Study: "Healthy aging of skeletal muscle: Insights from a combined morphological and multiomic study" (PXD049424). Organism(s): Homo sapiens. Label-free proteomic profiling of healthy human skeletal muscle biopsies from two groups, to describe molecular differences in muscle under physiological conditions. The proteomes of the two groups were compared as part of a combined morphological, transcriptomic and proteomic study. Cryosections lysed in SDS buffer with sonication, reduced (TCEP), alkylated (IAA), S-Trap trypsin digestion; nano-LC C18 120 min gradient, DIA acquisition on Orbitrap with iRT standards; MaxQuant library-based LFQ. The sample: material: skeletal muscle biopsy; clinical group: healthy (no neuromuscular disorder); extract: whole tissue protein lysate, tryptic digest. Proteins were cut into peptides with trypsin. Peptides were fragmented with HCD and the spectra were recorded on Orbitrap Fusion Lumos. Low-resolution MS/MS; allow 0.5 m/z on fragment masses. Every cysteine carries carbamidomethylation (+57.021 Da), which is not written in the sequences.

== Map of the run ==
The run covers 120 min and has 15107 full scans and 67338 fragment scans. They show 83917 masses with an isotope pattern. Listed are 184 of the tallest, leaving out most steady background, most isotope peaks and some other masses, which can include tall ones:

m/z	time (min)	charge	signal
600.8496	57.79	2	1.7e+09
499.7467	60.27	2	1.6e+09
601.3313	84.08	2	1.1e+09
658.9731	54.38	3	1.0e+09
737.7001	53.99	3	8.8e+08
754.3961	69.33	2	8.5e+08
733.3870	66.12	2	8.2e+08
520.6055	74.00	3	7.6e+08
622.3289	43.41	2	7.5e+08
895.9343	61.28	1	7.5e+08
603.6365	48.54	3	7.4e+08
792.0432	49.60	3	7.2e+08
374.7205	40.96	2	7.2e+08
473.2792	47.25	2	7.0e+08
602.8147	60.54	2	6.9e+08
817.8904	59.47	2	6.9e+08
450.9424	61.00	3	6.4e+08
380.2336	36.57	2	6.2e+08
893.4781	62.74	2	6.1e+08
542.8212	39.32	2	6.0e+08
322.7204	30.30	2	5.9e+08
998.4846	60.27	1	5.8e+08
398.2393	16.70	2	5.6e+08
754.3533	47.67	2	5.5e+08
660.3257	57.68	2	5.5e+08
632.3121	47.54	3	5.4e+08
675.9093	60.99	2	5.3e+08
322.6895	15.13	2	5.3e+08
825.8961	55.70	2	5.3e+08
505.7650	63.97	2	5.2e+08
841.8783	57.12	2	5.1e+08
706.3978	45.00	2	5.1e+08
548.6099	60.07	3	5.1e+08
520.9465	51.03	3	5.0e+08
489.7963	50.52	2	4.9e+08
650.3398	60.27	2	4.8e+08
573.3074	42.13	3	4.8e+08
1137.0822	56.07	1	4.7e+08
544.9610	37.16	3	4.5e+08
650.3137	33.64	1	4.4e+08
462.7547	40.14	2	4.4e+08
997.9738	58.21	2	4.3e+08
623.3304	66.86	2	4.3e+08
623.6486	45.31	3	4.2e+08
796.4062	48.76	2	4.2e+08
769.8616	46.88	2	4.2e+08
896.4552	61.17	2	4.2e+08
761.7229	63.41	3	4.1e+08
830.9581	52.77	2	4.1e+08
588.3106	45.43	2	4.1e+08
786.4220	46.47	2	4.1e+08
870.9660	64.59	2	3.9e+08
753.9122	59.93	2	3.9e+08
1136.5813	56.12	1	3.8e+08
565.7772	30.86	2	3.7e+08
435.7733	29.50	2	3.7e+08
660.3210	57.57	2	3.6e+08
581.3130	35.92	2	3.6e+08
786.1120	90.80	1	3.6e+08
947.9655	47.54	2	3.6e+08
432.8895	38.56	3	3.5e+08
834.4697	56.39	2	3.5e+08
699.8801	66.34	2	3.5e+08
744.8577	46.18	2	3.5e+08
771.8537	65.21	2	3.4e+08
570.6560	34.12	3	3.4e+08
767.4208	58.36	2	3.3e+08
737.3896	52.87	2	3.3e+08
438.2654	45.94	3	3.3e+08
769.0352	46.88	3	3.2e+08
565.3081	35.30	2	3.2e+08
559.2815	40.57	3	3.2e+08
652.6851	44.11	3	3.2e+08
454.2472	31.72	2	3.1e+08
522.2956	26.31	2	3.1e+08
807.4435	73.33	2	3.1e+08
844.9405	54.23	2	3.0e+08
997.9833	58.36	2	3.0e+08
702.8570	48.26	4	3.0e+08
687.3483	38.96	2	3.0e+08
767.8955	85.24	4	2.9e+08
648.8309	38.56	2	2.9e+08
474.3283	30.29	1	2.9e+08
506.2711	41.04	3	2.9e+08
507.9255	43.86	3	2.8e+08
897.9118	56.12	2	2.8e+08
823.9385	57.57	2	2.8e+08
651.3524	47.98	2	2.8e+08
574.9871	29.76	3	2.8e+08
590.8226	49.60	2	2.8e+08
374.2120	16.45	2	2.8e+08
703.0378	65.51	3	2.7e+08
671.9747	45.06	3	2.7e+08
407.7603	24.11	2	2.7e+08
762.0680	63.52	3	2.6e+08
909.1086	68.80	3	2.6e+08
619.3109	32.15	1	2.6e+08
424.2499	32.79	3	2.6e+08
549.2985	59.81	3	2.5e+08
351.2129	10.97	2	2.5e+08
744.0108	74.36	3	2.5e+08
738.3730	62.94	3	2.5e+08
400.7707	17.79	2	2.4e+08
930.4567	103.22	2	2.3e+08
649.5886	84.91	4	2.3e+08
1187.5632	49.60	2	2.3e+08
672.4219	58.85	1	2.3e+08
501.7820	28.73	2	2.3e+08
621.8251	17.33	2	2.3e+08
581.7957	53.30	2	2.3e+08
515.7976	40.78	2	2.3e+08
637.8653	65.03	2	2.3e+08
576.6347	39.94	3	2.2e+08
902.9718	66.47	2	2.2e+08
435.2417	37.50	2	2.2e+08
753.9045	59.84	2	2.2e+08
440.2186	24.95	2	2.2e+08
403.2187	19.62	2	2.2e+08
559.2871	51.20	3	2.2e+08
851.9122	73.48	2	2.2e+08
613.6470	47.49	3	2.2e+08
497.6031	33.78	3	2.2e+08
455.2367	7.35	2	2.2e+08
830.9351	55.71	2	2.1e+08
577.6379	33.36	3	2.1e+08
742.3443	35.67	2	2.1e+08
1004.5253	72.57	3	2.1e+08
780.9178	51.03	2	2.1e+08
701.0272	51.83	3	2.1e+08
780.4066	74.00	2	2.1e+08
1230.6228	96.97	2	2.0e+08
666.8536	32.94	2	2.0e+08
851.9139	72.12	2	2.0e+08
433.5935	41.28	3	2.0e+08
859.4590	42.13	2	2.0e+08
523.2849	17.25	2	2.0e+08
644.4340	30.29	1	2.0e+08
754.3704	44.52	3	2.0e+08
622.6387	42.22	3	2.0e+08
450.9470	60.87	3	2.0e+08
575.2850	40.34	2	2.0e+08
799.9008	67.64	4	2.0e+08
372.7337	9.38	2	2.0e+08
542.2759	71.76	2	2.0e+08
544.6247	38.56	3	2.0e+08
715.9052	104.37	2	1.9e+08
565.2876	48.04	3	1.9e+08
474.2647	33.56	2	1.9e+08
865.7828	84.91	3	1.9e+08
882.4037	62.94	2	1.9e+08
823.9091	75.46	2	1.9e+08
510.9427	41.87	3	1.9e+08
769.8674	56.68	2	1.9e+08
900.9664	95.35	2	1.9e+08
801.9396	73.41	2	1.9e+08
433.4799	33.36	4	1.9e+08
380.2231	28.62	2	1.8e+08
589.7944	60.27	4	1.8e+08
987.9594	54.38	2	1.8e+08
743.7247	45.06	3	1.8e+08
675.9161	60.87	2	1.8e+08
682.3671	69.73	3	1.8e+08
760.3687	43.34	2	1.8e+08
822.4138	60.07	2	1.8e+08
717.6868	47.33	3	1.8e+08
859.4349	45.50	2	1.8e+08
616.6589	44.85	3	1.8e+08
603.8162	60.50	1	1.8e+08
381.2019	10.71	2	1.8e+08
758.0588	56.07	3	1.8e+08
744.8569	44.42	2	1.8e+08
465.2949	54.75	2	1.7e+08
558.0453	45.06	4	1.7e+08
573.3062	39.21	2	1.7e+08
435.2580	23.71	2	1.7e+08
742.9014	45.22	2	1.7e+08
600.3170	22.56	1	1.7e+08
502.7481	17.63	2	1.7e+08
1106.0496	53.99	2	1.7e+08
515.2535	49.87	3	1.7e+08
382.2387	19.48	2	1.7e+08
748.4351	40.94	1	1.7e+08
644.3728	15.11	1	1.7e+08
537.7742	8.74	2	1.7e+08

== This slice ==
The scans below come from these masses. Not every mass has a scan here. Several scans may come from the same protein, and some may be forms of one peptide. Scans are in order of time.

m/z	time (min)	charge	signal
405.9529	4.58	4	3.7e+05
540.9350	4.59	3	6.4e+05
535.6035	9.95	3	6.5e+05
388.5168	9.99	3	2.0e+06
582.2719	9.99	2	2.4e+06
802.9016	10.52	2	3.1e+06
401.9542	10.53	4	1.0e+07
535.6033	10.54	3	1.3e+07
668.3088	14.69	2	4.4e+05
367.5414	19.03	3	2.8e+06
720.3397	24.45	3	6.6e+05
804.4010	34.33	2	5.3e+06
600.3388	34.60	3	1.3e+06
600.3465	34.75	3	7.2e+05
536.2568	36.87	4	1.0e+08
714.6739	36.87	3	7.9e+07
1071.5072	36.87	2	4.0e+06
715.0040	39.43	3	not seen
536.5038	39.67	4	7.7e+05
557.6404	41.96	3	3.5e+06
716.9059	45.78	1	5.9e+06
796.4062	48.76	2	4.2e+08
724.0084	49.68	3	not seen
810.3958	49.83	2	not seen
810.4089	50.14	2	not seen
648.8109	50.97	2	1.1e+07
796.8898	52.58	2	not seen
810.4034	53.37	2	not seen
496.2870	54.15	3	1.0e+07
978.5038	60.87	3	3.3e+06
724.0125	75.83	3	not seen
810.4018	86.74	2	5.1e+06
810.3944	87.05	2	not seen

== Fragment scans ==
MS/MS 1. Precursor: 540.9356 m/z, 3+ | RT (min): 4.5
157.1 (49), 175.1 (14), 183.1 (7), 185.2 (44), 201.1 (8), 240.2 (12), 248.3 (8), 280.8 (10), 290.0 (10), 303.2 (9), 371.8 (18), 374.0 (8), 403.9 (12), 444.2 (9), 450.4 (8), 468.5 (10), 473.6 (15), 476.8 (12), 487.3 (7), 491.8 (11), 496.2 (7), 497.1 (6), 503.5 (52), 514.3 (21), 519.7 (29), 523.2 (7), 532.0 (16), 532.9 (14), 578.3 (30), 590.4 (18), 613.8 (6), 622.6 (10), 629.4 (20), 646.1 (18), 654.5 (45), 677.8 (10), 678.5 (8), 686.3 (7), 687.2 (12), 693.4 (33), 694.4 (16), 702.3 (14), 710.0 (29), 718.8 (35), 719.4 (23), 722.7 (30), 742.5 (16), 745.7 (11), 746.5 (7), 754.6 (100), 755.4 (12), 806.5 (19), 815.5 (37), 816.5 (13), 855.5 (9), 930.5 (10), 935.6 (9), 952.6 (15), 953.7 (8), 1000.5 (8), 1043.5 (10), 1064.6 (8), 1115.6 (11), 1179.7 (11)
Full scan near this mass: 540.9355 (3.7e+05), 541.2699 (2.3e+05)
Peptide matches:
1) IAEKDEEIDQM(+15.99)KR | firm, 99%
Source protein: Myosin-1 (MYH1, P12882)
Ions assigned:
157.1 → a2 or y1-H2O
175.1 → y1
185.2 → b2
290.0 → y4^2+
303.2 → y2
403.9 → y6^2+
450.4 → y3
468.5 → y7^2+
503.5 → y12^3+
578.3 → y4
590.4 → y9^2+
654.5 → y10^2+
686.3 → b6
693.4 → y5
694.4 → y5 isotope
710.0 → y11-H2O^2+
718.8 → y11^2+
754.6 → y12^2+
806.5 → y6
815.5 → b7
816.5 → b7 isotope
935.6 → y7
1043.5 → b9
1064.6 → y8
1179.7 → y9

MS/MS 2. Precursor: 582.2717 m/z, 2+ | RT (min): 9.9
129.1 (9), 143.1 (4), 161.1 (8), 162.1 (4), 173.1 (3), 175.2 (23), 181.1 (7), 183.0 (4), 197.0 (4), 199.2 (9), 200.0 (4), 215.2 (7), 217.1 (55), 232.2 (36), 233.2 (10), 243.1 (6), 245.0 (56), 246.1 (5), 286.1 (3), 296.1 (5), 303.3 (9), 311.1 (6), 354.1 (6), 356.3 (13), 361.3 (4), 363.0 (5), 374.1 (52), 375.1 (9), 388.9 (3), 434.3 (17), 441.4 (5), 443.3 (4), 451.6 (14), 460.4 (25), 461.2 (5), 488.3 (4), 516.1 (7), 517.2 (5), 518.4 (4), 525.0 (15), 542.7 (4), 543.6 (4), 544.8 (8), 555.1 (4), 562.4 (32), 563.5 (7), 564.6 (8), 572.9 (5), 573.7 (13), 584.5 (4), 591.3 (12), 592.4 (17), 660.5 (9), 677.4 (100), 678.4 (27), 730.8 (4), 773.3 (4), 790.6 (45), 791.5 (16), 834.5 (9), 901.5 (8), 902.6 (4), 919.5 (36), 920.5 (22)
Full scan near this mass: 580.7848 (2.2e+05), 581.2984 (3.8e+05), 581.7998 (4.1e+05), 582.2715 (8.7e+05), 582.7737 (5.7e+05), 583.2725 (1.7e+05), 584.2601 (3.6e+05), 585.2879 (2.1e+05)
Peptide matches:
1) DEEIDQMKR | firm, 99%
Source protein: Myosin-1 (MYH1, P12882)
Ions assigned:
175.2 → y1
217.1 → a2
245.0 → b2
303.3 → y2
374.1 → b3
375.1 → b3 isotope
434.3 → y3
460.4 → y7^2+
525.0 → y8^2+
562.4 → y4
563.5 → y4 isotope
677.4 → y5
678.4 → y5 isotope
790.6 → y6
791.5 → y6 isotope
901.5 → y7-H2O
919.5 → y7
920.5 → y7 isotope

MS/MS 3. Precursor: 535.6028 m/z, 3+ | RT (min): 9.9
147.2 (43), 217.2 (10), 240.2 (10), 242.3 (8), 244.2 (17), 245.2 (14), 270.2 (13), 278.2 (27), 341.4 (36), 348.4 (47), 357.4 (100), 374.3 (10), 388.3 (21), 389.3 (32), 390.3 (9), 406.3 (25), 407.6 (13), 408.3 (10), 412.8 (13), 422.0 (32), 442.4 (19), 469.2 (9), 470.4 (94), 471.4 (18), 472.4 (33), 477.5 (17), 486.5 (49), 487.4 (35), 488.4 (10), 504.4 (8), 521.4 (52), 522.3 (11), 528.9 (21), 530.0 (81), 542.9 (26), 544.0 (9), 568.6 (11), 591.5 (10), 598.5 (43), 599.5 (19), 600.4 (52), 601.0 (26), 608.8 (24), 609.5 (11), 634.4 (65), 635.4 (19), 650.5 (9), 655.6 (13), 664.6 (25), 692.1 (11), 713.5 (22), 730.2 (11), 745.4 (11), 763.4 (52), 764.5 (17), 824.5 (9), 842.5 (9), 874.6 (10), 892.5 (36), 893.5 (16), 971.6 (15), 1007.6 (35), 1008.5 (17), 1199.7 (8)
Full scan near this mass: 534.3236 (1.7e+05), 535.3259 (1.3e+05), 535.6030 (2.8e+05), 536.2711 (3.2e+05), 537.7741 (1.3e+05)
Peptide matches:
1) (+27.99)-KIAEKDEEIDQMK | fair, 80%
2) KIAEK(+27.99)DEEIDQMK | speculative, 5%
Too few site-determining ions to place the modification firmly.
Source protein: Myosin-1 (MYH1, P12882)
Ions assigned, assuming the first:
147.2 → y1
242.3 → a2
270.2 → b2
278.2 → y2
341.4 → b3
348.4 → b6-H2O^2+
357.4 → b6^2+
388.3 → y3-H2O
389.3 → y3-NH3
390.3 → y3-NH3 isotope
406.3 → y3
412.8 → b7-H2O^2+
422.0 → b7^2+
442.4 → a4
470.4 → b4
471.4 → b4 isotope
477.5 → b8-H2O^2+
486.5 → b8^2+
504.4 → y8^2+ or y4-NH3
521.4 → y4
522.3 → y4 isotope
530.0 → precursor-H2O^3+
542.9 → b9^2+
568.6 → y9^2+
591.5 → b10-H2O^2+
598.5 → b5
599.5 → b5 isotope
600.4 → b10^2+
634.4 → y5
635.4 → y5 isotope
655.6 → b11-H2O^2+
664.6 → b11^2+
713.5 → b6
730.2 → b12^2+
745.4 → y6-H2O
763.4 → y6
764.5 → y6 isotope
824.5 → b7-H2O
842.5 → b7
892.5 → y7
893.5 → y7 isotope
971.6 → b8
1007.6 → y8
1008.5 → y8 isotope
1199.7 → b10

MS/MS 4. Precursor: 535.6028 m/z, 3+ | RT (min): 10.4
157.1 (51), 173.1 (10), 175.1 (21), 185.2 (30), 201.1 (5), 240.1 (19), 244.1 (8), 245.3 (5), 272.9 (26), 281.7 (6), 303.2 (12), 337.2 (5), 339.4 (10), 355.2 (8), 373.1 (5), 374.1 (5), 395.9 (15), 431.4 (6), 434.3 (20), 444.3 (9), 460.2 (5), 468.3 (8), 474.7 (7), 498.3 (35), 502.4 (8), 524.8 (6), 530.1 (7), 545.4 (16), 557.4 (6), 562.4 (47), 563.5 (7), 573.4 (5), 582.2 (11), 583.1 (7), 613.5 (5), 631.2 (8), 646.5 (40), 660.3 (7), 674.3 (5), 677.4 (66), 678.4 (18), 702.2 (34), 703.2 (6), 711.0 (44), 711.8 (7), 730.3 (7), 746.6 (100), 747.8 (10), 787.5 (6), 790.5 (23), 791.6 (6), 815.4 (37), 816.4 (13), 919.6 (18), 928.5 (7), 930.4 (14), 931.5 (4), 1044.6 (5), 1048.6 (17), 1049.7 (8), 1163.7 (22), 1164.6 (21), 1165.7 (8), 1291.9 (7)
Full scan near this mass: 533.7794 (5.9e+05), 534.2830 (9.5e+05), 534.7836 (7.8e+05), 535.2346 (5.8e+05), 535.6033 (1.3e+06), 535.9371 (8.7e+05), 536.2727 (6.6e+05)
Relative to scan 1, the neutral mass is about 16.00 Da lighter. The peaks in common include that scan's b2, b7, y1 and y2. Moved by the same mass, divided by the ion's charge: that scan's y3 to 434.3, y4 to 562.4, y4^2+ to 281.7, y5 to 677.4, y6 to 790.5.
Peptide matches:
1) IAEKDEEIDQMKR | firm, 99%
Source protein: Myosin-1 (MYH1, P12882)
Ions assigned:
157.1 → a2 or y1-H2O
175.1 → y1
185.2 → b2
281.7 → y4^2+
303.2 → y2
339.4 → y5^2+
395.9 → y6^2+
434.3 → y3
460.2 → y7^2+
498.3 → y12^3+
524.8 → y8^2+
545.4 → y4-NH3
557.4 → b5
562.4 → y4
563.5 → y4 isotope
573.4 → y9-H2O^2+
582.2 → y9^2+
646.5 → y10^2+
677.4 → y5
678.4 → y5 isotope
711.0 → y11^2+
746.6 → y12^2+
790.5 → y6
791.6 → y6 isotope
815.4 → b7
816.4 → b7 isotope
919.6 → y7
928.5 → b8
1048.6 → y8
1049.7 → y8 isotope
1163.7 → y9
1164.6 → y9 isotope

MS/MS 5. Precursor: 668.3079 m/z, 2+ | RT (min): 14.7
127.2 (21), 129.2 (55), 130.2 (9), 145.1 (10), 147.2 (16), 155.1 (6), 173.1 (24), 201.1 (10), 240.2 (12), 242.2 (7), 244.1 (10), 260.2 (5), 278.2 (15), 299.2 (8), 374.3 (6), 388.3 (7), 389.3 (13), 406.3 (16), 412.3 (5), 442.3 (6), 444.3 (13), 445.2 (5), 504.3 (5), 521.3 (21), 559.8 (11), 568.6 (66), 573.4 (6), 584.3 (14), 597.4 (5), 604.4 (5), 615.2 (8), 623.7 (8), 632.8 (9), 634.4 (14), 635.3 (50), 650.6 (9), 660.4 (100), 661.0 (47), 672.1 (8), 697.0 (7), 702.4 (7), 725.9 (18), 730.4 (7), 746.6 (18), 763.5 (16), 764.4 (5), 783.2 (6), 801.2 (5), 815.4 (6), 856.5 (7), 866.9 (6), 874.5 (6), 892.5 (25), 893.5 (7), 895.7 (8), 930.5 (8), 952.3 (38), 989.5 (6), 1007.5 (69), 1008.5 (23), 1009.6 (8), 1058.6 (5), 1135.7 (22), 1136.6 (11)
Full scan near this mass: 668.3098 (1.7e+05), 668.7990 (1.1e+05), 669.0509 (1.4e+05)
Peptide matches:
1) AEKDEEIDQMK | firm, 99%
Source protein: Myosin-1 (MYH1, P12882)
Ions assigned:
129.2 → y1-H2O
147.2 → y1
173.1 → a2
201.1 → b2
260.2 → y2-H2O
278.2 → y2
388.3 → y3-H2O
389.3 → y3-NH3
406.3 → y3
444.3 → b4
445.2 → b4 isotope
521.3 → y4
568.6 → y9^2+
573.4 → b5
632.8 → y10^2+
634.4 → y5
702.4 → b6
763.5 → y6
764.4 → y6 isotope
815.4 → b7
874.5 → y7-H2O
892.5 → y7
893.5 → y7 isotope
930.5 → b8
989.5 → y8-H2O
1007.5 → y8
1008.5 → y8 isotope
1058.6 → b9
1135.7 → y9
1136.6 → y9 isotope

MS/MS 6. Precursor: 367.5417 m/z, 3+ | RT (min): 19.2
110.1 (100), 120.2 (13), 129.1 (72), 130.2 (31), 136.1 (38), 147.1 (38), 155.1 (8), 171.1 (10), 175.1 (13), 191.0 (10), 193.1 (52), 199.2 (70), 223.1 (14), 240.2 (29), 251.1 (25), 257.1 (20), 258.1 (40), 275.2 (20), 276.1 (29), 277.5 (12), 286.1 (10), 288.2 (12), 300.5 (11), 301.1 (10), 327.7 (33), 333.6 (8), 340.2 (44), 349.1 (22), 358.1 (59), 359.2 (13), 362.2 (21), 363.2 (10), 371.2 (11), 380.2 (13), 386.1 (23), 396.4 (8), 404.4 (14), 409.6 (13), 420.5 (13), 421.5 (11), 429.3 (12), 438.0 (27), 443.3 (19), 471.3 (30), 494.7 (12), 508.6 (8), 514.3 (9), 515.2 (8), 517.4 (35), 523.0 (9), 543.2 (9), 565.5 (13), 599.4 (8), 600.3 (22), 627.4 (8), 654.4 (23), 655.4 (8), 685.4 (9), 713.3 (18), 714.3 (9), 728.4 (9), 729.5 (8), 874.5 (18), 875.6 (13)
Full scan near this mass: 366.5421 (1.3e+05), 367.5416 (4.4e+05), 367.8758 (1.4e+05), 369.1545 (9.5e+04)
Peptide matches:
1) (+27.99)-SRNDAIRLK | speculative, 25%
2) (+27.99)-SRNDALRIK | speculative, 25%
3) (+27.99)-SRNDALRLK | speculative, 25%
Leucine and isoleucine cannot be told apart here.
Source protein: Myosin-1 (MYH1, P12882) (or a close relative), if the peptide is right
Ions assigned, assuming the first:
129.1 → y1-H2O
147.1 → y1
251.1 → b4^2+
358.1 → a3 or y6^2+
386.1 → b3
600.3 → y5
685.4 → b6

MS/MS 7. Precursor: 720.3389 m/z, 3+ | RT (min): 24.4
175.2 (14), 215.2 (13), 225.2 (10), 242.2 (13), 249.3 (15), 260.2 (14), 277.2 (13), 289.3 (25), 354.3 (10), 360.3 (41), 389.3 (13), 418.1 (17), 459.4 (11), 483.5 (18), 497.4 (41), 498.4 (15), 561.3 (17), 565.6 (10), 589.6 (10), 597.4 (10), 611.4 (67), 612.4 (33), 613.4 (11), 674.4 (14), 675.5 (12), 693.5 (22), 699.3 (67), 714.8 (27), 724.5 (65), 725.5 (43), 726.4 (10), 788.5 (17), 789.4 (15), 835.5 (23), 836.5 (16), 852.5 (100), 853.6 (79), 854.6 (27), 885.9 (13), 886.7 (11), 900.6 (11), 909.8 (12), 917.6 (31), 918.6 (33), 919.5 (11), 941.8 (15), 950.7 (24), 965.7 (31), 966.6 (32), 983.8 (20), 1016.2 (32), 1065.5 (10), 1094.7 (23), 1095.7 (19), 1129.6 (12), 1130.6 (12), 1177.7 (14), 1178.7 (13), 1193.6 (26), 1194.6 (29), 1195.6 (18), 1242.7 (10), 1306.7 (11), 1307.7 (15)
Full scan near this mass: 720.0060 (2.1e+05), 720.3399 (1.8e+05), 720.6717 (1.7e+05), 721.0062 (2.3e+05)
Peptide matches:
1) KMEGDLNEM(+15.99)EIQLNHANR via the M+1 peak | speculative, 35%
2) KMEGDLNEM(+15.99)EIQ(+0.98)LNHANR | speculative, 20%
3) KMEGDLNEM(+15.99)EIQLN(+0.98)HANR | speculative, 15%
4) KMEGDLN(+0.98)EM(+15.99)EIQLNHANR | speculative, 15%
Source protein: Myosin-1 (MYH1, P12882) (or a close relative)
Ions assigned, assuming the first:
175.2 → y1
242.2 → b2-H2O
249.3 → y4^2+
260.2 → b2
289.3 → y2
360.3 → y3
389.3 → b3
459.4 → b8^2+
483.5 → y8^2+
497.4 → y4
498.4 → y4 isotope
561.3 → b5
597.4 → b10^2+
611.4 → y5
612.4 → y5 isotope
674.4 → b6
724.5 → y6
788.5 → b7
835.5 → y7-NH3
852.5 → y7
885.9 → y15^2+
917.6 → b8
965.7 → y8
1094.7 → y9
1095.7 → y9 isotope
1193.6 → b10
1306.7 → b11

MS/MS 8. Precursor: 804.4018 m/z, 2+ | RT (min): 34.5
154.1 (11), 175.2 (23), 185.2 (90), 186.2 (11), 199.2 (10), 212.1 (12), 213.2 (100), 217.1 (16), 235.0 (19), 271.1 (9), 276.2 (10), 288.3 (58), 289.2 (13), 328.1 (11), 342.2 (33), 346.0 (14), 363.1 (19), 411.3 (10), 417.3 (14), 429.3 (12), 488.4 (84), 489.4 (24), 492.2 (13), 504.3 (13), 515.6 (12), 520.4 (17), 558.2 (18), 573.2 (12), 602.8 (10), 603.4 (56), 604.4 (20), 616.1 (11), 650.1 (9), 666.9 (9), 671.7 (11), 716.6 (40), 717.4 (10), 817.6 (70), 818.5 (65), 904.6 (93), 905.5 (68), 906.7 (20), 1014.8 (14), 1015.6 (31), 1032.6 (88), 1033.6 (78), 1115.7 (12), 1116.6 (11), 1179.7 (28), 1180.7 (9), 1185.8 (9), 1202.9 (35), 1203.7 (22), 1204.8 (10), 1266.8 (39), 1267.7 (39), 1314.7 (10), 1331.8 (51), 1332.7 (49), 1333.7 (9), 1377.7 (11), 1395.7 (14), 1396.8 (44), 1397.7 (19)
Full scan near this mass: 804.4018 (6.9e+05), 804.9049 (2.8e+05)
Peptide matches:
1) IVESM(+15.99)QSTLDAEIR | firm, 99%
Source protein: Myosin-1 (MYH1, P12882) (or a close relative)
Ions assigned:
175.2 → y1
185.2 → a2
213.2 → b2
288.3 → y2
342.2 → b3
411.3 → b4-H2O
417.3 → y3
429.3 → b4
488.4 → y4
489.4 → y4 isotope
603.4 → y5
604.4 → y5 isotope
716.6 → y6
717.4 → y6 isotope
817.6 → y7
904.6 → y8
905.5 → y8 isotope
1032.6 → y9
1179.7 → y10
1180.7 → y10 isotope
1266.8 → y11
1267.7 → y11 isotope
1377.7 → y12-H2O
1395.7 → y12

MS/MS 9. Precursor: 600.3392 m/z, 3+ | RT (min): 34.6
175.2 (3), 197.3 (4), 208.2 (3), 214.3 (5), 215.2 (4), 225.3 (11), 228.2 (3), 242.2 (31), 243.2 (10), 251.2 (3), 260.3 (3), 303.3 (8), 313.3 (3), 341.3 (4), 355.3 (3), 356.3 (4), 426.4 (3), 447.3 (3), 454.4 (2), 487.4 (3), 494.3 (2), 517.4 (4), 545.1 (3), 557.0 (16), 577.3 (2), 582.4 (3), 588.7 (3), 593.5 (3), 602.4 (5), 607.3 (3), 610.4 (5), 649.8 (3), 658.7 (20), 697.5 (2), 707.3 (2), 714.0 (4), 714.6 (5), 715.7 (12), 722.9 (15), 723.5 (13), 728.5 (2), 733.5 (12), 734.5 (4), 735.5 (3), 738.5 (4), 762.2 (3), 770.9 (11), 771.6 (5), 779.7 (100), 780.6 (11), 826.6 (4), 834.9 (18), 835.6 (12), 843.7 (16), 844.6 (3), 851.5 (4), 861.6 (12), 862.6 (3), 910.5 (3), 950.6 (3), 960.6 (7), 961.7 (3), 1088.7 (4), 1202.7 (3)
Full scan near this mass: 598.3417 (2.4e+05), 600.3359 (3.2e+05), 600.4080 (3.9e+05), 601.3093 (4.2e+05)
Peptide matches:
1) IQLELNQVKSEVDRK | firm, 99%
Source protein: Myosin-1 (MYH1, P12882) (or a close relative)
Ions assigned:
214.3 → a2
225.3 → b2-NH3
242.2 → b2
303.3 → y2
355.3 → b3
517.4 → y4
545.1 → y9^2+
577.3 → b10^2+
658.7 → y11^2+
722.9 → y12^2+
733.5 → y6
734.5 → y6 isotope
770.9 → y13-H2O^2+ or y13-NH3^2+
779.7 → y13^2+
843.7 → y14^2+
861.6 → y7
862.6 → y7 isotope
960.6 → y8
961.7 → y8 isotope
1088.7 → y9
1202.7 → y10

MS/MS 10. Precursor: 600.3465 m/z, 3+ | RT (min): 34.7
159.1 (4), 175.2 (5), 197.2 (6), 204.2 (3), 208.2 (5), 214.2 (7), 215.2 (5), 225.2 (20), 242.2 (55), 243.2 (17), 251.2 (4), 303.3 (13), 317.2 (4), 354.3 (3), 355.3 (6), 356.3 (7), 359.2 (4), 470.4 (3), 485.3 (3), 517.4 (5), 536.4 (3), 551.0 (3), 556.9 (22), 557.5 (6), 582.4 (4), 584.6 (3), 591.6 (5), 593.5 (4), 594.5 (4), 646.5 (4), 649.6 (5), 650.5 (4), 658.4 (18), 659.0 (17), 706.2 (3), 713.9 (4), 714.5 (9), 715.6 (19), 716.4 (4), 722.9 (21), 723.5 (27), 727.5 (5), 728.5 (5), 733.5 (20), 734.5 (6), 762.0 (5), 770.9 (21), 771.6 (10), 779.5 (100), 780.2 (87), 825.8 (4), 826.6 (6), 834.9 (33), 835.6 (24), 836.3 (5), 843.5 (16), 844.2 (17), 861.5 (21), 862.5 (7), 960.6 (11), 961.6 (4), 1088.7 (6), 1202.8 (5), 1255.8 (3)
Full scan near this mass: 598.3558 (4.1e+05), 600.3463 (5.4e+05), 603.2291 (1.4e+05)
The same precursor as scan 9 and at about the same time. Recurring here: that scan's y6, y7, y8, y9, y10, y11^2+, y12^2+ and y13^2+.
Peptide matches:
1) IQLELNQVKSEVDRK | good, 90%
Source protein: Myosin-1 (MYH1, P12882) (or a close relative)
Ions assigned:
214.2 → a2
225.2 → b2-NH3
242.2 → b2
303.3 → y2
355.3 → b3
517.4 → y4
646.5 → y5
658.4 → y11^2+
722.9 → y12^2+
733.5 → y6
734.5 → y6 isotope
779.5 → y13^2+
843.5 → y14^2+ or y7-H2O
861.5 → y7
862.5 → y7 isotope
960.6 → y8
961.6 → y8 isotope
1088.7 → y9
1202.8 → y10

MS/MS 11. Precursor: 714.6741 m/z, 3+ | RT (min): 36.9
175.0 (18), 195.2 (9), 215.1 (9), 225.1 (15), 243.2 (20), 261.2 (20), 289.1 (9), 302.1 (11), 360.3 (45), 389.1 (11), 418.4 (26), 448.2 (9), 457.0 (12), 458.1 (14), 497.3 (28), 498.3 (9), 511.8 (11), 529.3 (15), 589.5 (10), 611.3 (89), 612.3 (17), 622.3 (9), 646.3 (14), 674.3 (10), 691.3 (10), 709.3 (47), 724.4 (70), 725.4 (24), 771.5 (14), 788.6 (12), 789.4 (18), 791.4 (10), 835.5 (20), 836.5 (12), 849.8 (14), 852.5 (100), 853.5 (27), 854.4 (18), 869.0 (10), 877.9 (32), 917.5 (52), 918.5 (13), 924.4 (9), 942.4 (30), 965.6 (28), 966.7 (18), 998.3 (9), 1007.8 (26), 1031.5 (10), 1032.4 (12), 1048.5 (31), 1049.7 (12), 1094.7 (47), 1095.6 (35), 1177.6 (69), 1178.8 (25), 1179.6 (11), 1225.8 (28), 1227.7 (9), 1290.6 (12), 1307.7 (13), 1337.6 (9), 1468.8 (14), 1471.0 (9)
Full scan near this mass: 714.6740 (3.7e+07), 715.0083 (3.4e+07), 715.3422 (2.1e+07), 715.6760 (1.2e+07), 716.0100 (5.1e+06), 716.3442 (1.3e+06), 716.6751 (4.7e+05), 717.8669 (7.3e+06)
Peptide matches:
1) KMEGDLNEMEIQLNHANR | firm, 99%
Source protein: Myosin-1 (MYH1, P12882) (or a close relative)
Ions assigned:
175.0 → y1
195.2 → b3^2+
243.2 → b2-NH3
289.1 → y2
360.3 → y3
497.3 → y4
498.3 → y4 isotope
589.5 → b10^2+
611.3 → y5
612.3 → y5 isotope
674.3 → b6
724.4 → y6
725.4 → y6 isotope
771.5 → b7-NH3
788.6 → b7
791.4 → y13^2+
835.5 → y7-NH3
836.5 → y7-NH3 isotope
852.5 → y7
853.5 → y7 isotope
877.9 → y15^2+
917.5 → b8
918.5 → b8 isotope
942.4 → y16^2+
965.6 → y8
966.7 → y8 isotope
1007.8 → y17^2+
1031.5 → b9-NH3
1048.5 → b9
1049.7 → b9 isotope
1094.7 → y9
1095.6 → y9 isotope
1177.6 → b10
1178.8 → b10 isotope
1225.8 → y10
1290.6 → b11
1468.8 → y12

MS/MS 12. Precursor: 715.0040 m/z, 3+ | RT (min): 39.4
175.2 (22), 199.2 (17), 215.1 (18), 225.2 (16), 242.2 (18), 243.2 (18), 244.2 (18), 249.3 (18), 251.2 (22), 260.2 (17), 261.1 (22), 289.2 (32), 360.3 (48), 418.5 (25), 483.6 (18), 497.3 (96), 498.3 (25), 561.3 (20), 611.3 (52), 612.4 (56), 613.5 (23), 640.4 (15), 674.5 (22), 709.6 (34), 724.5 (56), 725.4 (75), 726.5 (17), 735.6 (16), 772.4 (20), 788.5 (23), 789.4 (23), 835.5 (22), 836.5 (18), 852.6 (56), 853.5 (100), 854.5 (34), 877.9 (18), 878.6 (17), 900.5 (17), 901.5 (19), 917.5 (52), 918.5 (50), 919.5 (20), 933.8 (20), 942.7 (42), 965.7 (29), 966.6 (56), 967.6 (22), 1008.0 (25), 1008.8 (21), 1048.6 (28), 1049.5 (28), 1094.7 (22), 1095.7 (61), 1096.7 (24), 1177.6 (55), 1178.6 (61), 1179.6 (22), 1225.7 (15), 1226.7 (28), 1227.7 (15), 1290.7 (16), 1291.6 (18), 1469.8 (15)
Relative to scan 11, the neutral mass is about 0.99 Da heavier. The peaks in common include that scan's b11, y1, y2, y3, y4, y15^2+, y16^2+ and y17^2+.
Peptide matches:
1) KMEGDLNEMEIQLN(+0.98)HANR | fair, 70%
2) KMEGDLNEMEIQ(+0.98)LNHANR | speculative, 15%
3) KMEGDLN(+0.98)EMEIQLNHANR | speculative, 10%
Too few site-determining ions to place the modification firmly.
Source protein: Myosin-1 (MYH1, P12882) (or a close relative)
Ions assigned, assuming the first:
175.2 → y1
242.2 → b2-H2O
249.3 → y4^2+
260.2 → b2
289.2 → y2
360.3 → y3
497.3 → y4
498.3 → y4 isotope
561.3 → b5
612.4 → y5
613.5 → y5 isotope
674.5 → b6
725.4 → y6
726.5 → y6 isotope
735.6 → y12^2+
788.5 → b7
835.5 → y7-H2O
853.5 → y7
854.5 → y7 isotope
877.9 → y15^2+
900.5 → b8-NH3
917.5 → b8
942.7 → y16^2+
966.6 → y8
967.6 → y8 isotope
1008.0 → y17^2+
1048.6 → b9
1095.7 → y9
1096.7 → y9 isotope
1177.6 → b10
1226.7 → y10
1227.7 → y10 isotope
1290.7 → b11
1469.8 → y12

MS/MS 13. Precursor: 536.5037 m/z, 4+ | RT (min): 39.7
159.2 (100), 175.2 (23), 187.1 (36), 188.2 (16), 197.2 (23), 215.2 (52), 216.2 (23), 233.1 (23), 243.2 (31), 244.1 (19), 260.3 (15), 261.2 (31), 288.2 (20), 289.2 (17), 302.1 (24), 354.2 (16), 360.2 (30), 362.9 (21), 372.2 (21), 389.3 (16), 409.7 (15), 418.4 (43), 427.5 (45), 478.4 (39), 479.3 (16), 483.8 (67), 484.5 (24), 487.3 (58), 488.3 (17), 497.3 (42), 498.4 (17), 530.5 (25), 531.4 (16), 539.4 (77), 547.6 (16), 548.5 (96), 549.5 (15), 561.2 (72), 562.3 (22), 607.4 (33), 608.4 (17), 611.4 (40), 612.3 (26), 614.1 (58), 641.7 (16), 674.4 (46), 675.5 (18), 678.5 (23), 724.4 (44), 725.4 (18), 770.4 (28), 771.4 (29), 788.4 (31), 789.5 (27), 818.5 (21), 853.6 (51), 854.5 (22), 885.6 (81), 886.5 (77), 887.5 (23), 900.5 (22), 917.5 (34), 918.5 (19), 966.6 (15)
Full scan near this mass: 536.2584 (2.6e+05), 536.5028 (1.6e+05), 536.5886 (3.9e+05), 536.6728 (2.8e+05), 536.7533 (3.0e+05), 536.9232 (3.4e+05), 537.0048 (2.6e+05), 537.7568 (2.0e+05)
Relative to scan 11, this peptide measures about 0.99 Da heavier. Shared peaks include that scan's b7, b8, y1, y2, y3, y4, y5 and y6.
Peptide matches:
1) KMEGDLNEMEIQ(+0.98)LNHANR | good, 85%
2) KMEGDLNEMEIQLN(+0.98)HANR | speculative, 10%
Too few site-determining ions to place the modification firmly.
Source protein: Myosin-1 (MYH1, P12882) (or a close relative)
Ions assigned, assuming the first:
175.2 → y1
243.2 → b2-NH3
260.3 → b2
289.2 → y2
360.2 → y3
362.9 → y6^2+
372.2 → b3-NH3
389.3 → b3
427.5 → y7^2+
497.3 → y4
498.4 → y4 isotope
548.5 → y9^2+
561.2 → b5
562.3 → b5 isotope
611.4 → y5
614.1 → y10^2+
674.4 → b6
675.5 → b6 isotope
678.5 → y11^2+
724.4 → y6
725.4 → y6 isotope
770.4 → b7-H2O
771.4 → b7-NH3
788.4 → b7
853.6 → y7
854.5 → y7 isotope
917.5 → b8
918.5 → b8 isotope
966.6 → y8

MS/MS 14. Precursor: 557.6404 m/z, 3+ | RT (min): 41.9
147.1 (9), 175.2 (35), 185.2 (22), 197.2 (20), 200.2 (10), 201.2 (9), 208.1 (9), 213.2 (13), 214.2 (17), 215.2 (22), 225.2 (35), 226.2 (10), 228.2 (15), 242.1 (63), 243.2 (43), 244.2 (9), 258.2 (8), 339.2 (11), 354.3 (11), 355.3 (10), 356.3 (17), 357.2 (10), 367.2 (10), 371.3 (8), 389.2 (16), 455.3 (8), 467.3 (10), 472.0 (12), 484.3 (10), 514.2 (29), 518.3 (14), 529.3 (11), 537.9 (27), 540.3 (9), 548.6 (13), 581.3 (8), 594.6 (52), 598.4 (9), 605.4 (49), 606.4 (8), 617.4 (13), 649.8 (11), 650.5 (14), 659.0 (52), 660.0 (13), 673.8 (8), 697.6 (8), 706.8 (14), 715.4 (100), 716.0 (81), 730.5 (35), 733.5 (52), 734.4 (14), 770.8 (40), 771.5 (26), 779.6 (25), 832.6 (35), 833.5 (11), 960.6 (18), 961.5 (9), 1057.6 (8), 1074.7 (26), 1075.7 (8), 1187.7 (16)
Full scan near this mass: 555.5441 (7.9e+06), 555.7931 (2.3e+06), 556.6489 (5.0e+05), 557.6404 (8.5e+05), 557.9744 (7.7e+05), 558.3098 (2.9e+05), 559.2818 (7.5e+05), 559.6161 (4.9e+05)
Against scan 9, this peptide measures about 128.10 Da lighter. Shared peaks include scan 9's b2. Shifted by that mass: scan 9's y2 to 175.2 (y1 here), y4 to 389.2 (y3 here), y6 to 605.4 (y5 here), y7 to 733.5 (y6 here), y8 to 832.6 (y7 here).
Peptide matches:
1) IQLELNQVKSEVDR | firm, 99%
Source protein: Myosin-1 (MYH1, P12882) (or a close relative)
Ions assigned:
175.2 → y1
214.2 → a2
225.2 → b2-NH3
242.1 → b2
367.2 → y6^2+
371.3 → y3-H2O
389.2 → y3
484.3 → b4
518.3 → y4
537.9 → y9^2+
594.6 → y10^2+
605.4 → y5
606.4 → y5 isotope
659.0 → y11^2+
715.4 → y12^2+
733.5 → y6
734.4 → y6 isotope
779.6 → y13^2+
832.6 → y7
833.5 → y7 isotope
960.6 → y8
961.5 → y8 isotope
1057.6 → y9-NH3
1074.7 → y9
1075.7 → y9 isotope
1187.7 → y10

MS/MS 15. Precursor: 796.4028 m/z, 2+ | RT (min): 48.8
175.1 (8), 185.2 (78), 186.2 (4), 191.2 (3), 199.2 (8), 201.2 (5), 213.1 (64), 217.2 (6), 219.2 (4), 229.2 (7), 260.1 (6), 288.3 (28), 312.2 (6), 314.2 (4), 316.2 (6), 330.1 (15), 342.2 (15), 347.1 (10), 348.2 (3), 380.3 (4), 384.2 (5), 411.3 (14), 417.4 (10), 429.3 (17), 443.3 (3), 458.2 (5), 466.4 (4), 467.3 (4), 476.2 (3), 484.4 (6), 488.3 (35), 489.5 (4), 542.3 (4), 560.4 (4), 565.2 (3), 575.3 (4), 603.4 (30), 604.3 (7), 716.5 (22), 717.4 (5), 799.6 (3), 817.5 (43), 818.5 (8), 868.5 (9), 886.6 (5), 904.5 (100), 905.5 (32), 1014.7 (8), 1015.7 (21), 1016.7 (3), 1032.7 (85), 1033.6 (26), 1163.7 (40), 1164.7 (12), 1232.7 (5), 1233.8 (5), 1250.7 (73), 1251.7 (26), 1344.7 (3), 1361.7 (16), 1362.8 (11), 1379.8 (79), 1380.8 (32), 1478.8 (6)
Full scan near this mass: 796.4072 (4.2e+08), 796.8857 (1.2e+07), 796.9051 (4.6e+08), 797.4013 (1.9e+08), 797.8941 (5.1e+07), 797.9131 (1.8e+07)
Against scan 8, the neutral mass is about 16.00 Da lighter. Shared peaks include scan 8's y2, y3, y4, y5, y6, y7, y8 and y9. Shifted by that mass: that scan's y10 to 1163.7, y11 to 1250.7, y12 to 1379.8.
Peptide matches:
1) IVESMQSTLDAEIR | firm, 99%
Source protein: Myosin-1 (MYH1, P12882) (or a close relative)
Ions assigned:
175.1 → y1
185.2 → a2
213.1 → b2
288.3 → y2
314.2 → a3
342.2 → b3
411.3 → b4-H2O
417.4 → y3
429.3 → b4
488.3 → y4
489.5 → y4 isotope
542.3 → b5-H2O
560.4 → b5
603.4 → y5
604.3 → y5 isotope
716.5 → y6
717.4 → y6 isotope
817.5 → y7
818.5 → y7 isotope
886.6 → y8-H2O
904.5 → y8
905.5 → y8 isotope
1014.7 → y9-H2O
1015.7 → y9-NH3
1016.7 → y9-NH3 isotope
1032.7 → y9
1033.6 → y9 isotope
1163.7 → y10
1164.7 → y10 isotope
1232.7 → y11-H2O
1233.8 → y11-H2O isotope
1250.7 → y11
1251.7 → y11 isotope
1361.7 → y12-H2O
1362.8 → y12-H2O isotope
1379.8 → y12
1380.8 → y12 isotope
1478.8 → y13

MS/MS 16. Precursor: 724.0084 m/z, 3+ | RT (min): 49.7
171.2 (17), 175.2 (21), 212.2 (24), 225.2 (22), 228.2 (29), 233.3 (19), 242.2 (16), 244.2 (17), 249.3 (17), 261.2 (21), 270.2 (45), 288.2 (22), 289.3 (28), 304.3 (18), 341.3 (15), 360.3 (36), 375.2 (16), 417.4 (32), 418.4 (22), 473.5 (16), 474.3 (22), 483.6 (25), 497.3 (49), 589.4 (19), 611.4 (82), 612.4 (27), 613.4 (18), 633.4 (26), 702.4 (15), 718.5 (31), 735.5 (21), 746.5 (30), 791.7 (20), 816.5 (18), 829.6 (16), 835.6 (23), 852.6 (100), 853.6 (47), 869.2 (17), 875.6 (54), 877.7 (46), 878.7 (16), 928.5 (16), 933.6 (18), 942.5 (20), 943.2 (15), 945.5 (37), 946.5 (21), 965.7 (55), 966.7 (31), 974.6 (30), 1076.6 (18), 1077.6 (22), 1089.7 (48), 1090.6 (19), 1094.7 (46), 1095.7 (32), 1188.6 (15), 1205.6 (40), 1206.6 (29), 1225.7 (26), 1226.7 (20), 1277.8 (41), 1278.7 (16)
Against scan 11, this peptide measures about 28.00 Da heavier. The peaks in common include that scan's y4, y5, y7, y8, y9, y10, y13^2+ and y15^2+. Moved by the same mass: scan 11's b6 to 702.4, b7 to 816.5, b8 to 945.5, b9 to 1076.6, b10 to 1205.6.
Peptide matches:
1) (+27.99)-KMEGDLNEMEIQLNHANR | fair, 80%
Source protein: Myosin-1 (MYH1, P12882) (or a close relative), if the peptide is right
Ions assigned:
175.2 → y1
249.3 → y4^2+
270.2 → b2-H2O
288.2 → b2
289.3 → y2
360.3 → y3
417.4 → b3
473.5 → b8^2+
474.3 → b4
483.6 → y8^2+
497.3 → y4
589.4 → b5
611.4 → y5
612.4 → y5 isotope
702.4 → b6
718.5 → precursor-H2O^3+
791.7 → y13^2+
816.5 → b7
835.6 → y7-NH3
852.6 → y7
853.6 → y7 isotope
877.7 → y15^2+
928.5 → b8-NH3
945.5 → b8
946.5 → b8 isotope
965.7 → y8
966.7 → y8 isotope
1076.6 → b9
1077.6 → y9-NH3
1094.7 → y9
1095.7 → y9 isotope
1188.6 → b10-NH3
1205.6 → b10
1206.6 → b10 isotope
1225.7 → y10
1226.7 → y10 isotope

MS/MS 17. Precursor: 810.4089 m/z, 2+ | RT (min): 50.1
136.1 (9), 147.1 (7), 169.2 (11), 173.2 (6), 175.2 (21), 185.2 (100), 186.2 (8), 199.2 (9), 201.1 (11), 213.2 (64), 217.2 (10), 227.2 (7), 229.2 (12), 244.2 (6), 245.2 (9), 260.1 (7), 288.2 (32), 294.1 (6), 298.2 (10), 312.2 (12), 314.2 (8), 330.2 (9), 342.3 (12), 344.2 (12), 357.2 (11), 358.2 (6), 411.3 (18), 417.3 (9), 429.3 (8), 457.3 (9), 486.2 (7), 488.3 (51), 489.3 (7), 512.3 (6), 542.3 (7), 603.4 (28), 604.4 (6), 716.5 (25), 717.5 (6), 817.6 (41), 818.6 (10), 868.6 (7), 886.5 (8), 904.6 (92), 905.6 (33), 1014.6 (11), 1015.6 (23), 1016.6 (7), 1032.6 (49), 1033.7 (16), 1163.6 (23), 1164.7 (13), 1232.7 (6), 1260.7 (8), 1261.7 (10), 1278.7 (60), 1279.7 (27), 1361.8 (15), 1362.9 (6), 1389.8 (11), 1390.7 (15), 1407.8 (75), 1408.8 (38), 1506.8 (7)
Relative to scan 15, the neutral mass is about 28.01 Da heavier. Shared peaks include that scan's y2, y3, y4, y5, y7, y8, y9 and y10. Moved by the same mass: that scan's b4 to 457.3, y11 to 1278.7, y12 to 1407.8, y13 to 1506.8.
Peptide matches:
1) IVES(+27.99)MQSTLDAEIR | good, 90%
Source protein: Myosin-1 (MYH1, P12882) (or a close relative)
Ions assigned:
175.2 → y1
185.2 → a2
213.2 → b2
288.2 → y2
314.2 → a3
342.3 → b3
417.3 → y3
429.3 → a4
457.3 → b4
488.3 → y4
489.3 → y4 isotope
603.4 → y5
604.4 → y5 isotope
716.5 → y6 or b6
817.6 → y7
818.6 → y7 isotope
904.6 → y8
905.6 → y8 isotope
1014.6 → y9-H2O
1015.6 → y9-NH3
1016.6 → y9-NH3 isotope
1032.6 → y9
1033.7 → y9 isotope
1163.6 → y10
1164.7 → y10 isotope
1260.7 → y11-H2O
1261.7 → y11-NH3
1278.7 → y11
1279.7 → y11 isotope
1389.8 → y12-H2O
1390.7 → y12-NH3
1407.8 → y12
1408.8 → y12 isotope
1506.8 → y13

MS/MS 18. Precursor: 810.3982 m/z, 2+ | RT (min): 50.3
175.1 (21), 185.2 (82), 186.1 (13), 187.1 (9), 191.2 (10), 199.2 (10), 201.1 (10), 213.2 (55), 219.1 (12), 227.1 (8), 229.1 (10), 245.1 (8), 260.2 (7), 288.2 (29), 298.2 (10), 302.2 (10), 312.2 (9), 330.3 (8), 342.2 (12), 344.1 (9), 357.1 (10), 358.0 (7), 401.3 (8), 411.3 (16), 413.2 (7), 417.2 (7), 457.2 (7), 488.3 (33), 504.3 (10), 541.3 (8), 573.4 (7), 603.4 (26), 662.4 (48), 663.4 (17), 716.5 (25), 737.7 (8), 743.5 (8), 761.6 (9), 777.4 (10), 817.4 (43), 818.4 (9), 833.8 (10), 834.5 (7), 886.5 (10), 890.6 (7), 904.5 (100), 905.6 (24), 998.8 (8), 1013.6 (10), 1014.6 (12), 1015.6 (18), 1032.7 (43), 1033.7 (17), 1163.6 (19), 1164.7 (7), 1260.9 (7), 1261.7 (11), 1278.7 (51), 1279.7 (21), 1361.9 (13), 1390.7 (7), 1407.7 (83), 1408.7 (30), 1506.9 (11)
Same precursor as scan 17 and at about the same time. The peaks in common include scan 17's y5, y7, y8, y9, y10, y11, y12 and y13.
Peptide matches:
1) IVES(+27.99)MQSTLDAEIR | good, 90%
Source protein: Myosin-1 (MYH1, P12882) (or a close relative)
Ions assigned:
175.1 → y1
185.2 → a2
213.2 → b2
288.2 → y2
342.2 → b3
417.2 → y3
457.2 → b4
488.3 → y4
573.4 → y10-H2O^2+
603.4 → y5
716.5 → y6 or b6
817.4 → y7
818.4 → y7 isotope
886.5 → b8-H2O
904.5 → y8
905.6 → y8 isotope
1014.6 → y9-H2O
1015.6 → y9-NH3
1032.7 → y9
1033.7 → y9 isotope
1163.6 → y10
1164.7 → y10 isotope
1261.7 → y11-NH3
1278.7 → y11
1279.7 → y11 isotope
1390.7 → y12-NH3
1407.7 → y12
1408.7 → y12 isotope
1506.9 → y13

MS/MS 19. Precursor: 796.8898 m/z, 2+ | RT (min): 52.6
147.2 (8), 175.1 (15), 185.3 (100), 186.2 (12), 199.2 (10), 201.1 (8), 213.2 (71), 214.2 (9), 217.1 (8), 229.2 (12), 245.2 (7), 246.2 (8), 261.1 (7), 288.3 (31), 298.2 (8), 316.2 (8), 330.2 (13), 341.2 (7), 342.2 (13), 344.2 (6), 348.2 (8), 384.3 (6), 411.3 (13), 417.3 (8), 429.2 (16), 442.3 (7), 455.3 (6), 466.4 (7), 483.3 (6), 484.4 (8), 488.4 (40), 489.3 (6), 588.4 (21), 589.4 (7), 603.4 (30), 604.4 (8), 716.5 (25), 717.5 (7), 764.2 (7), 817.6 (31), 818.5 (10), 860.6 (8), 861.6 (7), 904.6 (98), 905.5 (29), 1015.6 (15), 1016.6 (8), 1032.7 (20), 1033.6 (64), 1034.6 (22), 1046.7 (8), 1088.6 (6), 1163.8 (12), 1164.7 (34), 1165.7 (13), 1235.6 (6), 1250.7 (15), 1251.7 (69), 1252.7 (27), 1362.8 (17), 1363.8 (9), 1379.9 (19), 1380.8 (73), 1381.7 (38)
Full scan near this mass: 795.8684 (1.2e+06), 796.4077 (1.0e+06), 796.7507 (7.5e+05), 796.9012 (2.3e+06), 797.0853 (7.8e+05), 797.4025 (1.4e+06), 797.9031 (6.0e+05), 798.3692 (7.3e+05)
Compared with scan 15, the neutral mass is about 0.97 Da heavier. Recurring here: that scan's y1, y2, y3, y4, y5, y6, y7 and y8.
Peptide matches:
1) IVESMQ(+0.98)STLDAEIR | good, 95%
Source protein: Myosin-1 (MYH1, P12882) (or a close relative)
Ions assigned:
175.1 → y1
185.3 → a2
213.2 → b2
288.3 → y2
342.2 → b3
411.3 → b4-H2O
417.3 → y3
429.2 → b4
488.4 → y4
489.3 → y4 isotope
603.4 → y5
604.4 → y5 isotope
716.5 → y6
717.5 → y6 isotope
817.6 → y7
818.5 → y7 isotope
860.6 → b8-NH3
904.6 → y8
905.5 → y8 isotope
1015.6 → y9-H2O
1033.6 → y9
1034.6 → y9 isotope
1088.6 → b10-NH3
1164.7 → y10
1165.7 → y10 isotope
1251.7 → y11
1252.7 → y11 isotope
1362.8 → y12-H2O
1363.8 → y12-H2O isotope
1380.8 → y12
1381.7 → y12 isotope

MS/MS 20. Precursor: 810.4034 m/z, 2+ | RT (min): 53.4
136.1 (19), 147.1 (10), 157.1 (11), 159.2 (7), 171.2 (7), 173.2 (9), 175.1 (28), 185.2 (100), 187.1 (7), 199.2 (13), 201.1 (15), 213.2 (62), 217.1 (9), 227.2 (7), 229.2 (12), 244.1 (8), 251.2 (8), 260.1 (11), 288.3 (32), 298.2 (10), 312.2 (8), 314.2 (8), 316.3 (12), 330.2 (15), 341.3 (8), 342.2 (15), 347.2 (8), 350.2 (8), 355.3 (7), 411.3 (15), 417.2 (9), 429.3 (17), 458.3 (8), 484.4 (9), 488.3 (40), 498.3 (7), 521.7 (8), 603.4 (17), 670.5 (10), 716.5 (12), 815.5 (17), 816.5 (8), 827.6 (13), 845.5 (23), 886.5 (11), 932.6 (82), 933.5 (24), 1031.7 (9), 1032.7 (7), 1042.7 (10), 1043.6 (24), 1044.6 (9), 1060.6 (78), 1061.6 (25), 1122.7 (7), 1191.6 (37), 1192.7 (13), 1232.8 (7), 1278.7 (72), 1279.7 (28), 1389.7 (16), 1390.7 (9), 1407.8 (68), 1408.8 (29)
Same precursor as scan 18, but 3 min later. A modification may sit on another residue here, which would move the fragments between the two sites. Shared peaks include scan 18's b3, y1, y2, y3, y4, y5, y11 and y12.
Peptide matches:
1) IVESMQST(+27.99)LDAEIR | good, 85%
2) IVESMQS(+27.99)TLDAEIR | speculative, 5%
Too few site-determining ions to place the modification firmly.
Source protein: Myosin-1 (MYH1, P12882) (or a close relative)
Ions assigned, assuming the first:
157.1 → y1-H2O
175.1 → y1
185.2 → a2
213.2 → b2
288.3 → y2
314.2 → a3
342.2 → b3
411.3 → b4-H2O
417.2 → y3
429.3 → b4
488.3 → y4
521.7 → y9-H2O^2+
603.4 → y5
670.5 → b6-H2O
716.5 → y6
827.6 → y7-H2O
845.5 → y7
886.5 → b8-H2O
932.6 → y8
933.5 → y8 isotope
1042.7 → y9-H2O
1043.6 → y9-NH3
1044.6 → y9-NH3 isotope
1060.6 → y9
1061.6 → y9 isotope
1191.6 → y10
1192.7 → y10 isotope
1278.7 → y11
1279.7 → y11 isotope
1389.7 → y12-H2O
1390.7 → y12-H2O isotope
1407.8 → y12
1408.8 → y12 isotope

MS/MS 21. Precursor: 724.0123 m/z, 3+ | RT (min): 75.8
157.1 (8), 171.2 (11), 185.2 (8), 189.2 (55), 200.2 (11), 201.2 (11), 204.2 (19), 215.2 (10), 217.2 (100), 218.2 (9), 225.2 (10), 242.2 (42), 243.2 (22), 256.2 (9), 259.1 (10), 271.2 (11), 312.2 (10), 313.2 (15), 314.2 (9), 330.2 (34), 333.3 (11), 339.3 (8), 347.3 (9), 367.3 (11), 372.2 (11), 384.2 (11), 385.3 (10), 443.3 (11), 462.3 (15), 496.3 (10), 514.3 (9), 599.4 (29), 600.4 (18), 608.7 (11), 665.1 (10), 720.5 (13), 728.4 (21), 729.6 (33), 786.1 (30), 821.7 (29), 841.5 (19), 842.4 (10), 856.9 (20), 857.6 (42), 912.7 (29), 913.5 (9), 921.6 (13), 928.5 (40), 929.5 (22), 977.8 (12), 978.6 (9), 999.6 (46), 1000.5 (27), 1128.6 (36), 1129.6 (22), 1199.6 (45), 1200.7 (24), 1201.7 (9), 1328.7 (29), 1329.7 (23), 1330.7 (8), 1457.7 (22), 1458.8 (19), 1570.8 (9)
Peptide matches:
1) SELQAALEEAEASLEHEEGK | firm, 99%
Source protein: Myosin-1 (MYH1, P12882)
Ions assigned:
189.2 → a2
204.2 → y2
217.2 → b2
312.2 → b3-H2O
330.2 → b3
333.3 → y3
462.3 → y4
599.4 → y5
665.1 → y12^2+
720.5 → y13-H2O^2+
728.4 → y6
729.6 → y13^2+
786.1 → y14^2+
821.7 → y15^2+
841.5 → y7
856.9 → y16^2+
928.5 → y8
929.5 → y8 isotope
977.8 → y18^2+
999.6 → y9
1000.5 → y9 isotope
1128.6 → y10
1129.6 → y10 isotope
1199.6 → y11
1200.7 → y11 isotope
1328.7 → y12
1457.7 → y13
1458.8 → y13 isotope
1570.8 → y14

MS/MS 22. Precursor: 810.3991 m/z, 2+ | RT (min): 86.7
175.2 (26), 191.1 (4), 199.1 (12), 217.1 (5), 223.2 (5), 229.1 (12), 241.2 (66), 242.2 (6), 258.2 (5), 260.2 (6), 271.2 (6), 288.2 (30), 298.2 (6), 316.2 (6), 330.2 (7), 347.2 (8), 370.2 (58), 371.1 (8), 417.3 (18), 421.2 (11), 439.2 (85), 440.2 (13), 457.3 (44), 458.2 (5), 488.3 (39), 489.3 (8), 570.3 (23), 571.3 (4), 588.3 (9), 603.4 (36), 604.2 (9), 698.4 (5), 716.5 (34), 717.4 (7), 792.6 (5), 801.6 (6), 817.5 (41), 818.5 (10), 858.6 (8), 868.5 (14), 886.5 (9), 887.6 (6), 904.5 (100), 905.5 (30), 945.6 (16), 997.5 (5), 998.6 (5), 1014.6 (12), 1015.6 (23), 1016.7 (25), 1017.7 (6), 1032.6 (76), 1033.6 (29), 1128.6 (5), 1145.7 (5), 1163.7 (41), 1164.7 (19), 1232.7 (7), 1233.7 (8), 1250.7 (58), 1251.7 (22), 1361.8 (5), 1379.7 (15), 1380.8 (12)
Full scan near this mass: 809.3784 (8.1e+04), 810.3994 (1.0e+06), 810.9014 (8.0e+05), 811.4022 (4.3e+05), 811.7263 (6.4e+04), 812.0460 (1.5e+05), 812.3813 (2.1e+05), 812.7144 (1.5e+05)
Same precursor as scan 18, but 36 min later. A modification may sit on another residue here, which would move the fragments between the two sites. Recurring here: scan 18's y2, y3, y4, y5, y7, y8, y9 and y10.
Peptide matches:
1) (+27.99)-IVESMQSTLDAEIR | good, 85%
Source protein: Myosin-1 (MYH1, P12882) (or a close relative)
Ions assigned:
175.2 → y1
223.2 → b2-H2O
241.2 → b2
271.2 → y2-NH3
288.2 → y2
370.2 → b3
371.1 → b3 isotope
417.3 → y3
439.2 → b4-H2O
440.2 → b4-H2O isotope
457.3 → b4
458.2 → b4 isotope
488.3 → y4
489.3 → y4 isotope
570.3 → b5-H2O
588.3 → b5
603.4 → y5
604.2 → y5 isotope
698.4 → b6-H2O
716.5 → y6
717.4 → y6 isotope
801.6 → precursor-H2O^2+
817.5 → y7
818.5 → y7 isotope
886.5 → b8-H2O
904.5 → y8
905.5 → y8 isotope
1014.6 → y9-H2O
1015.6 → y9-NH3
1032.6 → y9
1033.6 → y9 isotope
1145.7 → y10-H2O
1163.7 → y10
1164.7 → y10 isotope
1232.7 → y11-H2O
1233.7 → y11-NH3
1250.7 → y11
1251.7 → y11 isotope
1361.8 → y12-H2O
1379.7 → y12
1380.8 → y12 isotope

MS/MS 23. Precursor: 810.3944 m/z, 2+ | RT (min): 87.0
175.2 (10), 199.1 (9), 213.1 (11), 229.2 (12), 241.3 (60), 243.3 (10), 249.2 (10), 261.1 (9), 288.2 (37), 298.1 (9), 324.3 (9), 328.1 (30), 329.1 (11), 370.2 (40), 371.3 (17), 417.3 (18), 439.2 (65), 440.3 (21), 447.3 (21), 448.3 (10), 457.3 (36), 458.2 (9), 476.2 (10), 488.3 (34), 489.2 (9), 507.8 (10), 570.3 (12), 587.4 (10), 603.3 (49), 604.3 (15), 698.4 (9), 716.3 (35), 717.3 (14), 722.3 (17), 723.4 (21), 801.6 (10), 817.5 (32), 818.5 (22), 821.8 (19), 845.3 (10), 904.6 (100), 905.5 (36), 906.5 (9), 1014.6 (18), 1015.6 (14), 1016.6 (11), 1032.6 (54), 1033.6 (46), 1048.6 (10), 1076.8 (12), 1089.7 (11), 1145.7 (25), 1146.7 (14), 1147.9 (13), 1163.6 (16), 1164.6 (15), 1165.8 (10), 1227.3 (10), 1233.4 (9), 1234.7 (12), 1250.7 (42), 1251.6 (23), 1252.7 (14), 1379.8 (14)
Same precursor as scan 18, but 37 min later. A modification may sit on another residue here, which would move the fragments between the two sites. Shared peaks include scan 18's y2, y3, y4, y5, y7, y8, y9 and y10.
Peptide matches:
1) (+27.99)-IVESMQSTLDAEIR | good, 90%
Source protein: Myosin-1 (MYH1, P12882) (or a close relative)
Ions assigned:
175.2 → y1
213.1 → a2
241.3 → b2
288.2 → y2
370.2 → b3
417.3 → y3
439.2 → b4-H2O
440.3 → b4-H2O isotope
457.3 → b4
458.2 → b4 isotope
488.3 → y4
489.2 → y4 isotope
570.3 → b5-H2O
603.3 → y5
604.3 → y5 isotope
698.4 → b6-H2O or y6-H2O
716.3 → b6
717.3 → b6 isotope
801.6 → precursor-H2O^2+
817.5 → y7
904.6 → y8
905.5 → y8 isotope
1014.6 → y9-H2O
1015.6 → y9-H2O isotope
1032.6 → y9
1163.6 → y10
1250.7 → y11
1251.6 → y11 isotope
1379.8 → y12

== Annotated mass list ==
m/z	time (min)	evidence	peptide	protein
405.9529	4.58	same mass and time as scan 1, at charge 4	IAEKDEEIDQM(+15.99)KR	MYH1
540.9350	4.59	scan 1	IAEKDEEIDQM(+15.99)KR	MYH1
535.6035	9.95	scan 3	(+27.99)-KIAEKDEEIDQMK (site uncertain)	MYH1
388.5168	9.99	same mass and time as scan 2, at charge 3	DEEIDQMKR	MYH1
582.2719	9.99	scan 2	DEEIDQMKR	MYH1
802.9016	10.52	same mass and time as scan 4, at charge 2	IAEKDEEIDQMKR	MYH1
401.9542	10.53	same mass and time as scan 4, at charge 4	IAEKDEEIDQMKR	MYH1
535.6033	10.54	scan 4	IAEKDEEIDQMKR	MYH1
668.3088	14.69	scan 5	AEKDEEIDQMK	MYH1
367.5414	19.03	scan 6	(+27.99)-SRNDAIRLK (only a guess)	MYH1 (or a close relative), if the peptide is right
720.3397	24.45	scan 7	KMEGDLNEM(+15.99)EIQLNHANR via the M+1 peak (modification uncertain)	MYH1 (or a close relative)
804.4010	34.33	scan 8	IVESM(+15.99)QSTLDAEIR	MYH1 (or a close relative)
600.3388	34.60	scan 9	IQLELNQVKSEVDRK	MYH1 (or a close relative)
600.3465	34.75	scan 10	IQLELNQVKSEVDRK	MYH1 (or a close relative)
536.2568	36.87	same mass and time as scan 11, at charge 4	KMEGDLNEMEIQLNHANR	MYH1 (or a close relative)
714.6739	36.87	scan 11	KMEGDLNEMEIQLNHANR	MYH1 (or a close relative)
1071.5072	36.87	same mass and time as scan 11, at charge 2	KMEGDLNEMEIQLNHANR	MYH1 (or a close relative)
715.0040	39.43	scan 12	KMEGDLNEMEIQLN(+0.98)HANR (site uncertain)	MYH1 (or a close relative)
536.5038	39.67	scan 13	KMEGDLNEMEIQ(+0.98)LNHANR (site uncertain)	MYH1 (or a close relative)
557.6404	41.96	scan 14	IQLELNQVKSEVDR	MYH1 (or a close relative)
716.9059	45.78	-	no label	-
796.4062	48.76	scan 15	IVESMQSTLDAEIR	MYH1 (or a close relative)
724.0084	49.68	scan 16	(+27.99)-KMEGDLNEMEIQLNHANR (uncertain)	MYH1 (or a close relative), if the peptide is right
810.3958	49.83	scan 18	IVES(+27.99)MQSTLDAEIR	MYH1 (or a close relative)
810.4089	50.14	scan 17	IVES(+27.99)MQSTLDAEIR	MYH1 (or a close relative)
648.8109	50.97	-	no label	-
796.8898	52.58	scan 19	IVESMQ(+0.98)STLDAEIR	MYH1 (or a close relative)
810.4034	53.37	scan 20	IVESMQST(+27.99)LDAEIR (site uncertain)	MYH1 (or a close relative)
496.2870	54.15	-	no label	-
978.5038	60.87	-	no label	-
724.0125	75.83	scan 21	SELQAALEEAEASLEHEEGK	MYH1
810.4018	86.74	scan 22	(+27.99)-IVESMQSTLDAEIR	MYH1 (or a close relative)
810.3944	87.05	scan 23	(+27.99)-IVESMQSTLDAEIR	MYH1 (or a close relative)

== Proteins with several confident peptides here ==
- Scans 1, 2, 3, 4, 5, 7, 8, 9, 10, 11, 12, 13, 14, 15, 17, 18, 19, 20, 21, 22 and 23: 9 peptides of Myosin-1 (MYH1, P12882). These scans cover residues 1542-1561, 1565-1592, 1597-1610 and 1621-1638 of its 1939 residues. 4 of the peptides could also come from a close relative. Scans 6 and 16 may belong here too.